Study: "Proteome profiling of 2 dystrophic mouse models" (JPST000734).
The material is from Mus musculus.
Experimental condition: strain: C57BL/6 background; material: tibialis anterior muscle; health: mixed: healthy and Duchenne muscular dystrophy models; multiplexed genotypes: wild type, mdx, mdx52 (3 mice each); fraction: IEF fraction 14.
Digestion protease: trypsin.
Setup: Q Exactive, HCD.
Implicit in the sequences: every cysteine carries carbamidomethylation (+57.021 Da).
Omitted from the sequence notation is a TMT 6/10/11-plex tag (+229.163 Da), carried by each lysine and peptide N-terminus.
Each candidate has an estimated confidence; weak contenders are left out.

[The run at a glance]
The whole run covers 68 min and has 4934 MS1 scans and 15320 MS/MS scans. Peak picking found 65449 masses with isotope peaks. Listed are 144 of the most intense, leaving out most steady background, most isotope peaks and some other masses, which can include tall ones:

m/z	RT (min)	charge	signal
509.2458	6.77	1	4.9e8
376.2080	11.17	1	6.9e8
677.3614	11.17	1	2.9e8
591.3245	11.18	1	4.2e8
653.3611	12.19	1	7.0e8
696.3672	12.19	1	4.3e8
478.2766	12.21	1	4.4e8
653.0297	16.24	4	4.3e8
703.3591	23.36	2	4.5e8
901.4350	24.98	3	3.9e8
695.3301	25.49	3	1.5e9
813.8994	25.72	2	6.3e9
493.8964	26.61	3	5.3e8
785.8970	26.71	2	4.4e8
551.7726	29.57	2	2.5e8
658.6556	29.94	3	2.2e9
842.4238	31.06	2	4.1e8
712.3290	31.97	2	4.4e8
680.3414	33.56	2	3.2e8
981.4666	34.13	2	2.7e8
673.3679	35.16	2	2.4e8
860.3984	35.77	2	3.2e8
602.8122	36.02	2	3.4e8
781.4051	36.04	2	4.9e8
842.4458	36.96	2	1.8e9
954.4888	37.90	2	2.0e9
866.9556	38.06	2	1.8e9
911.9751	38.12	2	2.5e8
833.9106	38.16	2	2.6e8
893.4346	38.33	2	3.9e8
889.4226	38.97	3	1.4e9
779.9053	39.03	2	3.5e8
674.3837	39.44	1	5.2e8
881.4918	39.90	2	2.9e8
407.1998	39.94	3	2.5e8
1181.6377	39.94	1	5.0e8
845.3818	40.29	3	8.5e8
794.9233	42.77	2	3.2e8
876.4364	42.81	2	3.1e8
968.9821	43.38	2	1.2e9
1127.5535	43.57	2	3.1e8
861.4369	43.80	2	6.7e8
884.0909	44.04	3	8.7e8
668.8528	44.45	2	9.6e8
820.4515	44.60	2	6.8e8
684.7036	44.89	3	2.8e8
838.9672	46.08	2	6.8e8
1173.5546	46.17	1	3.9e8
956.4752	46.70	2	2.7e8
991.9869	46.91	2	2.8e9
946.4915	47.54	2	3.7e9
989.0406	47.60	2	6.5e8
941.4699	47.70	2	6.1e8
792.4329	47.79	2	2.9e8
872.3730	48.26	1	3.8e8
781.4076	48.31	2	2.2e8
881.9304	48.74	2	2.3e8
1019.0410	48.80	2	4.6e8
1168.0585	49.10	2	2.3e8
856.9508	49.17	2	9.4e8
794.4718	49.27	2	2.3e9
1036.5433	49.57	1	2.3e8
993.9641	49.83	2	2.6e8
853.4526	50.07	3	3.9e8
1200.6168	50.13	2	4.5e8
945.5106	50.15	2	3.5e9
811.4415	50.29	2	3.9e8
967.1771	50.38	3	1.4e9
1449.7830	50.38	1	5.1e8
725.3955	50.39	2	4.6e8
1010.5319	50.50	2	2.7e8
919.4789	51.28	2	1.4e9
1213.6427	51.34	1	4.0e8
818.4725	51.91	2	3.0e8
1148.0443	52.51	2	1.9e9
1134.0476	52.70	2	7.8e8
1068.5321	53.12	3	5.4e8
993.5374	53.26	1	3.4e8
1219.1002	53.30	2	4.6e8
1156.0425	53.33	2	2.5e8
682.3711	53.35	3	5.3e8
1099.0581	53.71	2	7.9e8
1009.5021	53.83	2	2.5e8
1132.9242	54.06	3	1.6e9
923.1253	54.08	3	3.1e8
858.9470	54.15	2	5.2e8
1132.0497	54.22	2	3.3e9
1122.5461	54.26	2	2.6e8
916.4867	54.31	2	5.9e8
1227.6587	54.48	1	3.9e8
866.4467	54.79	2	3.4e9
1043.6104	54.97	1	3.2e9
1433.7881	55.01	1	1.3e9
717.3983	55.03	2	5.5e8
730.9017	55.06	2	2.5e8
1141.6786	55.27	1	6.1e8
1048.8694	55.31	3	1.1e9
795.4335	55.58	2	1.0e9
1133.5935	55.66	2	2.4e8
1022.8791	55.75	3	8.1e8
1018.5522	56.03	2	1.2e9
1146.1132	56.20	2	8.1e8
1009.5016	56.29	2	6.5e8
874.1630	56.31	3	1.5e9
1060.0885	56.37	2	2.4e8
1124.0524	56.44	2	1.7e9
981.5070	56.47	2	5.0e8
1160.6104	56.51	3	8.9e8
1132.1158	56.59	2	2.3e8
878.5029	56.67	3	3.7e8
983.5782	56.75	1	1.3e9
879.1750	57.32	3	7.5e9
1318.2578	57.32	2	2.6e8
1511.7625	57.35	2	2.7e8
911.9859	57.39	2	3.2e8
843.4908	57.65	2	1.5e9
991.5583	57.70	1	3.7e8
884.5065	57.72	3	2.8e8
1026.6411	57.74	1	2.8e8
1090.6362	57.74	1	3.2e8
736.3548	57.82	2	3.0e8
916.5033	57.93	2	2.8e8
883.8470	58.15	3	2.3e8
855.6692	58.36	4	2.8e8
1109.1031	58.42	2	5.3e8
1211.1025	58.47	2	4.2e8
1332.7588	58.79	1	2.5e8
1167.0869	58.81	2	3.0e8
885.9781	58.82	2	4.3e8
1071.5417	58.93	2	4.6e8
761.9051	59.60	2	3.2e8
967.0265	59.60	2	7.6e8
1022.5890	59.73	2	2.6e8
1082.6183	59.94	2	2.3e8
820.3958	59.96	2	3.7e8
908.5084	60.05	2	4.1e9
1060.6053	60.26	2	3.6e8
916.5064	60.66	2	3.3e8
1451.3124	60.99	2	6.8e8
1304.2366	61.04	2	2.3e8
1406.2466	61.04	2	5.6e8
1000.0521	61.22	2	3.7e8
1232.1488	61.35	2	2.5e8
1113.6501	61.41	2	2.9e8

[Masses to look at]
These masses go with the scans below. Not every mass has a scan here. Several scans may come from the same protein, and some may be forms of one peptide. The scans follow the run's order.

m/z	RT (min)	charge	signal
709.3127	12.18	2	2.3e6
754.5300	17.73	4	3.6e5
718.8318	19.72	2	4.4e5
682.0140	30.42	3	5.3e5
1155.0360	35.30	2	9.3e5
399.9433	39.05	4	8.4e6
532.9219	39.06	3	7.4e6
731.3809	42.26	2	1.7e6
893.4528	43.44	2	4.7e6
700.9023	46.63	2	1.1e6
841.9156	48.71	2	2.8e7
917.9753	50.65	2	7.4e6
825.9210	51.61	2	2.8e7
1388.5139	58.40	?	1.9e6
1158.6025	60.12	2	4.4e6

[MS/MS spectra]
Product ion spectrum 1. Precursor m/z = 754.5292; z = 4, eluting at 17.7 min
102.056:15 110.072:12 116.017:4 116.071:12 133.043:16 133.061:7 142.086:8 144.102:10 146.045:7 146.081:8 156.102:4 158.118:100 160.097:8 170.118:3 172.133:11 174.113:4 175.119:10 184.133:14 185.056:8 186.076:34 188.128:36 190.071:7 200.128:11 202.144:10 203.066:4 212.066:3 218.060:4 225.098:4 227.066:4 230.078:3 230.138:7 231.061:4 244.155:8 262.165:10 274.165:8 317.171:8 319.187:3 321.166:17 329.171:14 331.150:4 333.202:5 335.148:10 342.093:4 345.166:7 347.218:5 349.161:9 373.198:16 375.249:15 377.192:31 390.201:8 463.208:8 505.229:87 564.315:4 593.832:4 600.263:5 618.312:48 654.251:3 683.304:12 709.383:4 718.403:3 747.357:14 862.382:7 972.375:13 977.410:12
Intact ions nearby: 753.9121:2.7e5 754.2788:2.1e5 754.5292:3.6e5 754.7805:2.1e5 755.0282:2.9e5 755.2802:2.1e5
Sequence: CDLEDDCGDNSDESHCEM[Oxidation]HQCR with an M+1 precursor, probability 0.85; other, probability 0.15
Matched peaks: 102.056 = imm E, 110.072 = imm H, 133.043 = imm C(cam), 175.119 = y1, 335.148 = y2, 390.201 = b1, 463.208 = y3, 505.229 = b2, 600.263 = y4, 618.312 = b3, 683.304 = y5-64, 747.357 = b4, 862.382 = b5, 972.375 = y7-64, 977.410 = b6

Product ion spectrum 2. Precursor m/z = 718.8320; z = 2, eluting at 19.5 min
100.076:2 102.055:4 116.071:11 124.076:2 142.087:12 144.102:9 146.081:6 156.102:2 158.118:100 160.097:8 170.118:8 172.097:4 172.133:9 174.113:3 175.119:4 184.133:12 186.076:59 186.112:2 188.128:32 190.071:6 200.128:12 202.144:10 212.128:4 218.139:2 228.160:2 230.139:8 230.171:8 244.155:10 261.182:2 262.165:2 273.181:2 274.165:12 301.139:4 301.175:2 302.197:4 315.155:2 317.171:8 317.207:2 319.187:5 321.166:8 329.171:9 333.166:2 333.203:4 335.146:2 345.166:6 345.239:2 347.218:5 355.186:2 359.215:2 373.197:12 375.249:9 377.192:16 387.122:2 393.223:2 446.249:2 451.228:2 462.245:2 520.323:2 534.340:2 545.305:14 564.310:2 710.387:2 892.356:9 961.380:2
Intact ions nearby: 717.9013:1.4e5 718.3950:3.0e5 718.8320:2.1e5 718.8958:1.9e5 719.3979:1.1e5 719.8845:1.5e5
Sequence: ECEEDSPVSR, probability 0.90
Matched peaks: 102.055 = imm E, 175.119 = y1, 230.171 = tag ion, 359.215 = b1, 545.305 = y5, 892.356 = b5, 961.380 = b6-18

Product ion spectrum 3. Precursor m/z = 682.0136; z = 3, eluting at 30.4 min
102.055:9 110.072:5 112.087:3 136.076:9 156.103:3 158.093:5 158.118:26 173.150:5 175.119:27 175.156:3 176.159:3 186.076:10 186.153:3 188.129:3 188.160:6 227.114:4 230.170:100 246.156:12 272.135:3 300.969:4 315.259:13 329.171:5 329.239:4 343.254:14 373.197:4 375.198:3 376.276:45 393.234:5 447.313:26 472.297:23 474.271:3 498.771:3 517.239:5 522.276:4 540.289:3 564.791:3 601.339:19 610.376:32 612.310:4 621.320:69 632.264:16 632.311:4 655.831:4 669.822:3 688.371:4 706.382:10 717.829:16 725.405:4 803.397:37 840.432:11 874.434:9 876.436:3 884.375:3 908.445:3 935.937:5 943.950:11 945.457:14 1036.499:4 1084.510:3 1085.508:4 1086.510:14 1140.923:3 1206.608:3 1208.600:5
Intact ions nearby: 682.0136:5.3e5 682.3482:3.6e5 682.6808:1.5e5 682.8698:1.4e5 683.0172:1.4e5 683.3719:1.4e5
Sequence: LEESN[Deamidated]ASSRDDYAK, probability 0.99
Matched peaks: 102.055 = imm E, 112.087 = imm R-17, 136.076 = imm Y, 230.170 = tag ion, 272.135 = internal RD, 315.259 = a1, 343.254 = b1, 376.276 = y1, 447.313 = y2, 472.297 = b2, 498.771 = y6(2+), 601.339 = b3, 610.376 = y3, 612.310 = y9-18(2+), 621.320 = y9(2+), 669.822 = y10-18(2+), 688.371 = b4, 717.829 = b11(2+), 725.405 = y4, 803.397 = b5, 840.432 = y5, 874.434 = b6

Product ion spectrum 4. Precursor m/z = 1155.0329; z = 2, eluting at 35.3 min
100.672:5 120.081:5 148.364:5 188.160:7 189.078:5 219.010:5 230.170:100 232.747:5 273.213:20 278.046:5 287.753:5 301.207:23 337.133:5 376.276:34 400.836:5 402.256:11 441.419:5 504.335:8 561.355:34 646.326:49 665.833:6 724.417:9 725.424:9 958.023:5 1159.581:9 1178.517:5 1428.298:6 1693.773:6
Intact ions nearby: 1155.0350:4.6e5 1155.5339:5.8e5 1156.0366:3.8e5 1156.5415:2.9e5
Sequence: ATEDCGTADCQFYGQK, probability 0.99
Matched peaks: 120.081 = imm F, 230.170 = tag ion, 273.213 = a1, 301.207 = b1, 376.276 = y1, 402.256 = b2, 504.335 = y2, 561.355 = y3, 646.326 = b4, 724.417 = y4, 1159.581 = y7

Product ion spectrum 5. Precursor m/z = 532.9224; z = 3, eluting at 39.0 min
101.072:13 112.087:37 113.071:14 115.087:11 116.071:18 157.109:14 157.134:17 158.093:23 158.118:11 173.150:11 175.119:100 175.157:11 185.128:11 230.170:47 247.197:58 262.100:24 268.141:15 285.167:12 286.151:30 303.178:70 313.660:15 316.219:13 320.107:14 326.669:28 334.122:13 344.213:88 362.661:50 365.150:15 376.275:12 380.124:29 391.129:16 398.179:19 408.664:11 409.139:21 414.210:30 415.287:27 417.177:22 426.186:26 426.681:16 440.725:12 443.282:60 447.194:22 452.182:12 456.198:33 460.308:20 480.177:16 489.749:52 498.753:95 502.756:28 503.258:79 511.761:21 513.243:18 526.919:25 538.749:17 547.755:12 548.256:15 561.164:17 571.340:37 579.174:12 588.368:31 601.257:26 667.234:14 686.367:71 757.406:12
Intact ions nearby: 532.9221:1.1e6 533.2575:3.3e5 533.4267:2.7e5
Sequence: NVQDAIADAEQR, carrying a calcium ion in place of two protons (+37.947 Da) at an undetermined site, probability 0.90
Matched peaks: 101.072 = imm Q, 112.087 = imm R-17, 157.109 = y1-18, 157.134 = internal AI-28, 158.093 = y1-17, 175.119 = y1, 185.128 = internal AI, 230.170 = tag ion, 285.167 = y2-18, 286.151 = y2-17, 303.178 = y2, 316.219 = a1, 320.107 = y5-17(2+), 344.213 = b1, 409.139 = internal AIAD[Cation:Ca], 414.210 = y3-18, 415.287 = a2, 443.282 = b2, 447.194 = y8-18(2+), 456.198 = y8(2+), 503.258 = y4, 526.919 = prec-18(3+), 571.340 = b3, 686.367 = b4, 757.406 = b5

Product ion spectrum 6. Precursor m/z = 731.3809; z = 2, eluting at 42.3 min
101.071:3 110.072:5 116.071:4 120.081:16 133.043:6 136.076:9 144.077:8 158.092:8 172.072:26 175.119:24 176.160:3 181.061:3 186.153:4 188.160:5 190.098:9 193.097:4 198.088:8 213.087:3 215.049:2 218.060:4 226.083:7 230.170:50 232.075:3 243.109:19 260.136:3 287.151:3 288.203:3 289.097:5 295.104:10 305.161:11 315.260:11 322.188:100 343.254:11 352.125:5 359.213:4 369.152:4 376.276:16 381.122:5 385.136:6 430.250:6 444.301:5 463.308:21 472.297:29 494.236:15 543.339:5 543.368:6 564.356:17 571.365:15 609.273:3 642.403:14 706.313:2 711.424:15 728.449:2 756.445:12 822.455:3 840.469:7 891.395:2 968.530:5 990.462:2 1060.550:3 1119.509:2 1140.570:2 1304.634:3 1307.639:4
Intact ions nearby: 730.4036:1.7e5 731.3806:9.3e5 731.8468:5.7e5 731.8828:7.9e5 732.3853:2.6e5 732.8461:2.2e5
Sequence: IEVANPDGDFR, probability 0.99
Matched peaks: 120.081 = imm F, 158.092 = y1-17, 175.119 = y1, 213.087 = internal PD, 230.170 = tag ion, 305.161 = y2-17, 315.260 = a1, 322.188 = y2, 343.254 = b1, 385.136 = internal PDGD, 444.301 = a2, 472.297 = b2, 494.236 = y4, 543.368 = a3, 571.365 = b3, 642.403 = b4, 706.313 = y6, 728.449 = a5, 756.445 = b5, 891.395 = y8, 968.530 = b7, 990.462 = y9, 1119.509 = y10, 1140.570 = b9

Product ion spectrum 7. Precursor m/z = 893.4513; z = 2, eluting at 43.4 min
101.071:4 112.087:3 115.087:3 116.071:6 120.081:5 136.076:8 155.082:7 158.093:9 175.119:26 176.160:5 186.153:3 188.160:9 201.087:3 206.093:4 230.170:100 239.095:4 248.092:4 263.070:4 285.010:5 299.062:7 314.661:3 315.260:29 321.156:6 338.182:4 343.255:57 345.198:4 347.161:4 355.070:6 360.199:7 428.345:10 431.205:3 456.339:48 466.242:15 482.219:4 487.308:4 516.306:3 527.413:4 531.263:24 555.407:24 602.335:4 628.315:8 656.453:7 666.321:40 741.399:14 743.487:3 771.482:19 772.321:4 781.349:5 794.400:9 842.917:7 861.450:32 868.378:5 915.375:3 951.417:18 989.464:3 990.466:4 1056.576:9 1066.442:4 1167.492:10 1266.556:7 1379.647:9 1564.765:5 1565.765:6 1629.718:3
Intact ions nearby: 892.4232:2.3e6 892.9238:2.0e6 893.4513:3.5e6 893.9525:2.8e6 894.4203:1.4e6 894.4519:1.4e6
Sequence: LLVTDM[Oxidation]SDAEQYR, probability 0.99
Matched peaks: 101.071 = imm Q, 112.087 = imm R-17, 136.076 = imm Y, 158.093 = y1-17, 175.119 = y1, 201.087 = internal AE, 230.170 = tag ion, 263.070 = internal DM[Oxidation], 315.260 = a1, 321.156 = y2-17, 338.182 = y2, 343.255 = b1, 428.345 = a2, 456.339 = b2, 466.242 = y3, 527.413 = a3, 555.407 = b3, 656.453 = b4, 666.321 = y5, 743.487 = a5, 771.482 = b5, 781.349 = y6, 861.450 = prec-64(2+), 868.378 = y7, 951.417 = y8-64, 1056.576 = b8-64, 1066.442 = y9-64, 1167.492 = y10-64, 1266.556 = y11-64, 1379.647 = y12-64

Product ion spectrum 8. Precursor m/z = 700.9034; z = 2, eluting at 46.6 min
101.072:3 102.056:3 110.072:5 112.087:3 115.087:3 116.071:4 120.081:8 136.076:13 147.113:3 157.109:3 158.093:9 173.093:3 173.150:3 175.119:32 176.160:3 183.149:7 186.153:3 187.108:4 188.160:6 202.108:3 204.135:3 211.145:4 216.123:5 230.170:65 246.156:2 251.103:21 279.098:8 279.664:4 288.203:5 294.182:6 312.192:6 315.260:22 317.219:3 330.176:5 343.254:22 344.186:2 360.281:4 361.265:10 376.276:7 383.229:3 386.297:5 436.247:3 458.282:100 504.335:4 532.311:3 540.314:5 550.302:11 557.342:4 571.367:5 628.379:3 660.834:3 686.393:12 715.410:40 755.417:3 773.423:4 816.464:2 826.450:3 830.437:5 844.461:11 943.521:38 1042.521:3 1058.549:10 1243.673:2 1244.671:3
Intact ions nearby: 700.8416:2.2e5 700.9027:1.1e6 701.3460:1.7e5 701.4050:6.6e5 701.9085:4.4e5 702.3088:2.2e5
Sequence: LDIDSAPITAR, probability 0.99
Matched peaks: 112.087 = imm R-17, 157.109 = y1-18, 158.093 = y1-17, 173.093 = internal TA, 175.119 = y1, 183.149 = internal PI-28, 211.145 = internal PI, 230.170 = tag ion, 246.156 = y2, 294.182 = internal PIT-18, 312.192 = internal PIT, 315.260 = a1, 330.176 = y3-17, 343.254 = b1, 383.229 = internal APIT, 458.282 = b2, 540.314 = y5-17, 557.342 = y5, 571.367 = b3, 628.379 = y6, 686.393 = b4, 715.410 = y7, 755.417 = b5-18, 773.423 = b5, 816.464 = a6, 826.450 = b6-18, 830.437 = y8, 844.461 = b6, 943.521 = y9, 1058.549 = y10

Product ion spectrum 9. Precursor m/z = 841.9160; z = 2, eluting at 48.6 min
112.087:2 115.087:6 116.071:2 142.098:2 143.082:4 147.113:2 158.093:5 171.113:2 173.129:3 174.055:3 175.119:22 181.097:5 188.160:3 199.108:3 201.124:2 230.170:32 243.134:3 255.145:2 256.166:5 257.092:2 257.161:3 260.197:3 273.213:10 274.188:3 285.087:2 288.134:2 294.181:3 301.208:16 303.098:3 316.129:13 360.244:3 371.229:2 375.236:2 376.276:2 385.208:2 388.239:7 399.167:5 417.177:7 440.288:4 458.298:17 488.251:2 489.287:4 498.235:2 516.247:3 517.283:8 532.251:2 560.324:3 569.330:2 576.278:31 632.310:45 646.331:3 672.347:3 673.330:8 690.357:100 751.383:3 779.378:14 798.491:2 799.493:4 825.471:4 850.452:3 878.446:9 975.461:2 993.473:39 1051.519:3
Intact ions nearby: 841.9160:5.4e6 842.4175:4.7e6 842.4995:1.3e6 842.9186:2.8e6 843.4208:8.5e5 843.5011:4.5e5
Sequence: ASEDFVDPW[Dioxidation]TVR, probability 0.90
Matched peaks: 112.087 = imm R-17, 158.093 = y1-17, 173.129 = internal TV-28, 175.119 = y1, 201.124 = internal TV, 230.170 = tag ion, 257.161 = y2-17, 273.213 = a1, 274.188 = y2, 288.134 = internal PW[Dioxidation]-28, 301.208 = b1, 316.129 = internal PW[Dioxidation], 360.244 = a2, 375.236 = y3, 388.239 = b2, 399.167 = internal PW[Dioxidation]T-18, 417.177 = internal PW[Dioxidation]T, 489.287 = a3, 516.247 = internal PW[Dioxidation]TV, 517.283 = b3, 576.278 = y4-17, 632.310 = b4, 672.347 = y5-18, 673.330 = y5-17, 690.357 = y5, 751.383 = a5, 779.378 = b5, 850.452 = a6, 878.446 = b6, 975.461 = b7-18, 993.473 = b7, 1051.519 = y8

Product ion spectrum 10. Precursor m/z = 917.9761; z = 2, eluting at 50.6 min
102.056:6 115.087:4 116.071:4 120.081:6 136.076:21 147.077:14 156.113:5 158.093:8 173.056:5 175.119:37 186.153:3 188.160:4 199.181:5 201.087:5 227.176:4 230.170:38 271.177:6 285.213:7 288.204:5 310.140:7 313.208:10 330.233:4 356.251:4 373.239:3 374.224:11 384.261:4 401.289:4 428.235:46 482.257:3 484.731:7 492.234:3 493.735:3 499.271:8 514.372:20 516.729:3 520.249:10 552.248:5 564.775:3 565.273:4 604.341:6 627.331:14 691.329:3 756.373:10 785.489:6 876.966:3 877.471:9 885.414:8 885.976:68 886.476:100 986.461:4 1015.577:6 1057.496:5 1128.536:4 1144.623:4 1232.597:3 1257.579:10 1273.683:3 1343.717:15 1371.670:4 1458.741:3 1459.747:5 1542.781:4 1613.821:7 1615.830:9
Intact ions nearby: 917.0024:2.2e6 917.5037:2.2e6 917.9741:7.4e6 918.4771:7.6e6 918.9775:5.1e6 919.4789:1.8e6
Sequence: M[Oxidation]DAQEETAAEILLR, probability 0.99
Matched peaks: 102.056 = imm E, 158.093 = y1-17, 175.119 = y1, 230.170 = tag ion, 271.177 = y2-17, 288.204 = y2, 384.261 = y3-17, 401.289 = y3, 428.235 = b2-64, 492.234 = b2, 499.271 = b3-64, 514.372 = y4, 627.331 = b4-64, 691.329 = b4, 756.373 = b5-64, 785.489 = y7, 885.414 = b6-64, 885.976 = prec-64(2+), 886.476 = prec-64(2+) iso1, 986.461 = b7-64, 1015.577 = y9, 1057.496 = b8-64, 1128.536 = b9-64, 1144.623 = y10, 1257.579 = b10-64, 1343.717 = y12, 1458.741 = y13, 1459.747 = y13 iso1

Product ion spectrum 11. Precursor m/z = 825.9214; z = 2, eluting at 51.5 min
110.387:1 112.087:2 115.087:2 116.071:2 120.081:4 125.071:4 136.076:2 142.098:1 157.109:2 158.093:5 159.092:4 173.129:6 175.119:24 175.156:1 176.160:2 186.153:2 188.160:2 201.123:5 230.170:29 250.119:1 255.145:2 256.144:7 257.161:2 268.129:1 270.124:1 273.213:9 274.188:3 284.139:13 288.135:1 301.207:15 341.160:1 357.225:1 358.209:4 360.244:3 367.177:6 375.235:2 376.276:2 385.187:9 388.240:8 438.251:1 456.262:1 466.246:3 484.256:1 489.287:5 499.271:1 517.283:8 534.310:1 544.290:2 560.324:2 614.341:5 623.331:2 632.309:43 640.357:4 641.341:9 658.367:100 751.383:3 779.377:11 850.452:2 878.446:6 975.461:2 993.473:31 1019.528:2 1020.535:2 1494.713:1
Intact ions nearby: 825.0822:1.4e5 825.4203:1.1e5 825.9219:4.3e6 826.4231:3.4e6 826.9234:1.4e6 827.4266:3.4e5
Compared with scan 9, this peptide measures about 31.99 Da lighter. The peaks in common include scan 9's b3, b4, b5, b6, b7, y1, y2 and y3. Moved by the same mass: scan 9's y5 to 658.367, y8 to 1019.528.
Sequence: ASEDFVDPWTVR, probability 0.99
Matched peaks: 112.087 = imm R-17, 120.081 = imm F, 157.109 = y1-18, 158.093 = y1-17, 159.092 = imm W, 173.129 = internal TV-28, 175.119 = y1, 201.123 = internal TV, 230.170 = tag ion, 256.144 = internal PW-28, 257.161 = y2-17, 270.124 = internal WT-18, 273.213 = a1, 274.188 = y2, 284.139 = internal PW, 288.135 = internal WT, 301.207 = b1, 357.225 = y3-18, 358.209 = y3-17, 360.244 = a2, 367.177 = internal PWT-18, 375.235 = y3, 385.187 = internal PWT, 388.240 = b2, 484.256 = internal PWTV, 489.287 = a3, 499.271 = b3-18, 517.283 = b3, 544.290 = y4-17, 632.309 = b4, 640.357 = y5-18, 641.341 = y5-17, 658.367 = y5, 751.383 = a5, 779.377 = b5, 850.452 = a6, 878.446 = b6, 975.461 = b7-18, 993.473 = b7, 1019.528 = y8, 1020.535 = y8 iso1

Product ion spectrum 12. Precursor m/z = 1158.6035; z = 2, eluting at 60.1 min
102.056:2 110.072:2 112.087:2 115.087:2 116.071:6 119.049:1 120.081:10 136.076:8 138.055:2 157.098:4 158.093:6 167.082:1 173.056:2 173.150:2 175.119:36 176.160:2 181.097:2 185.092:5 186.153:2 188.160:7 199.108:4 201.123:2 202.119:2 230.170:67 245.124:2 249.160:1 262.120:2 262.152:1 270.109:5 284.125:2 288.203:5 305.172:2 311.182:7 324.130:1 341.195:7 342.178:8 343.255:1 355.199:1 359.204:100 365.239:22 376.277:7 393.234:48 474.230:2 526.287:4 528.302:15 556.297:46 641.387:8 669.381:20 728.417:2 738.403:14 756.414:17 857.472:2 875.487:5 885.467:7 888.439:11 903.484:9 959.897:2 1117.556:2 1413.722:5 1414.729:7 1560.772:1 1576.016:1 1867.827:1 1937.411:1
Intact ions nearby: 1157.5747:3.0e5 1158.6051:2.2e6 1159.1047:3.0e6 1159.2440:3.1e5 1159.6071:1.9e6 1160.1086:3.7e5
Sequence: YYISFPTVLDITAEDPSR, probability 0.99
Matched peaks: 102.056 = imm E, 112.087 = imm R-17, 120.081 = imm F, 136.076 = imm Y, 157.098 = internal PS-28, 158.093 = y1-17, 167.082 = internal PS-18, 175.119 = y1, 181.097 = internal PT-18, 185.092 = internal PS, 199.108 = internal PT, 201.123 = internal IS, 230.170 = tag ion, 245.124 = y2-17, 262.152 = y2, 341.195 = y3-18, 342.178 = y3-17, 359.204 = y3, 365.239 = a1, 393.234 = b1, 474.230 = y4, 526.287 = internal PTVLD, 528.302 = a2, 556.297 = b2, 641.387 = a3, 669.381 = b3, 728.417 = a4, 738.403 = b4-18, 756.414 = b4, 875.487 = a5, 885.467 = b5-18, 888.439 = y8, 903.484 = b5, 1413.722 = y13, 1414.729 = y13 iso1

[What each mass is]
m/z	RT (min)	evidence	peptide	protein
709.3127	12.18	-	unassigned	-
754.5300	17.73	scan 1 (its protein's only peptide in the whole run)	CDLEDDCGDNSDESHCEM[Oxidation]HQCR with an M+1 precursor	Sorl1 (rests on one peptide)
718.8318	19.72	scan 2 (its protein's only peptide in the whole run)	ECEEDSPVSR	Kif13b (rests on one peptide)
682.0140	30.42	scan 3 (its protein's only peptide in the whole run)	LEESN[Deamidated]ASSRDDYAK	Ppp1r3a (rests on one peptide)
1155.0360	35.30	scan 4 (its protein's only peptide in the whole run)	ATEDCGTADCQFYGQK	Casz1 (rests on one peptide)
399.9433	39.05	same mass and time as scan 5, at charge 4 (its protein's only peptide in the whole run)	NVQDAIADAEQR, carrying a calcium ion in place of two protons (+37.947 Da) at an undetermined site	KRT2 of Homo sapiens (or a close relative), a contaminant (rests on one peptide)
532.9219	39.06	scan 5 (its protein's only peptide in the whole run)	NVQDAIADAEQR, carrying a calcium ion in place of two protons (+37.947 Da) at an undetermined site	KRT2 of Homo sapiens (or a close relative), a contaminant (rests on one peptide)
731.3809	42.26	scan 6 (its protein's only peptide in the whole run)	IEVANPDGDFR	Sorl1 (rests on one peptide)
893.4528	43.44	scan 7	LLVTDM[Oxidation]SDAEQYR	Hat1
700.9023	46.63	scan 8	LDIDSAPITAR	Pkm
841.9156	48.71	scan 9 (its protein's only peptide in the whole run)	ASEDFVDPW[Dioxidation]TVR	Wars1 (rests on one peptide)
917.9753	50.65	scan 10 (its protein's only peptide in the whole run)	M[Oxidation]DAQEETAAEILLR	Emilin1 (rests on one peptide)
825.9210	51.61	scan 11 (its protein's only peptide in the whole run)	ASEDFVDPWTVR	Wars1 (rests on one peptide)
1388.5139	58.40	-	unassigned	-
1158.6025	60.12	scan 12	YYISFPTVLDITAEDPSR	Hat1

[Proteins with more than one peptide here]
- Scans 1 and 6: 2 peptides of Sortilin-related receptor (Sorl1, O88307). These scans cover residues 856-866 and 1138-1159 of its 2215 residues.
- Scans 7 and 12: 2 peptides of Histone acetyltransferase type B catalytic subunit (Hat1, Q8BY71). These scans cover residues 260-277 and 334-346 of its 416 residues.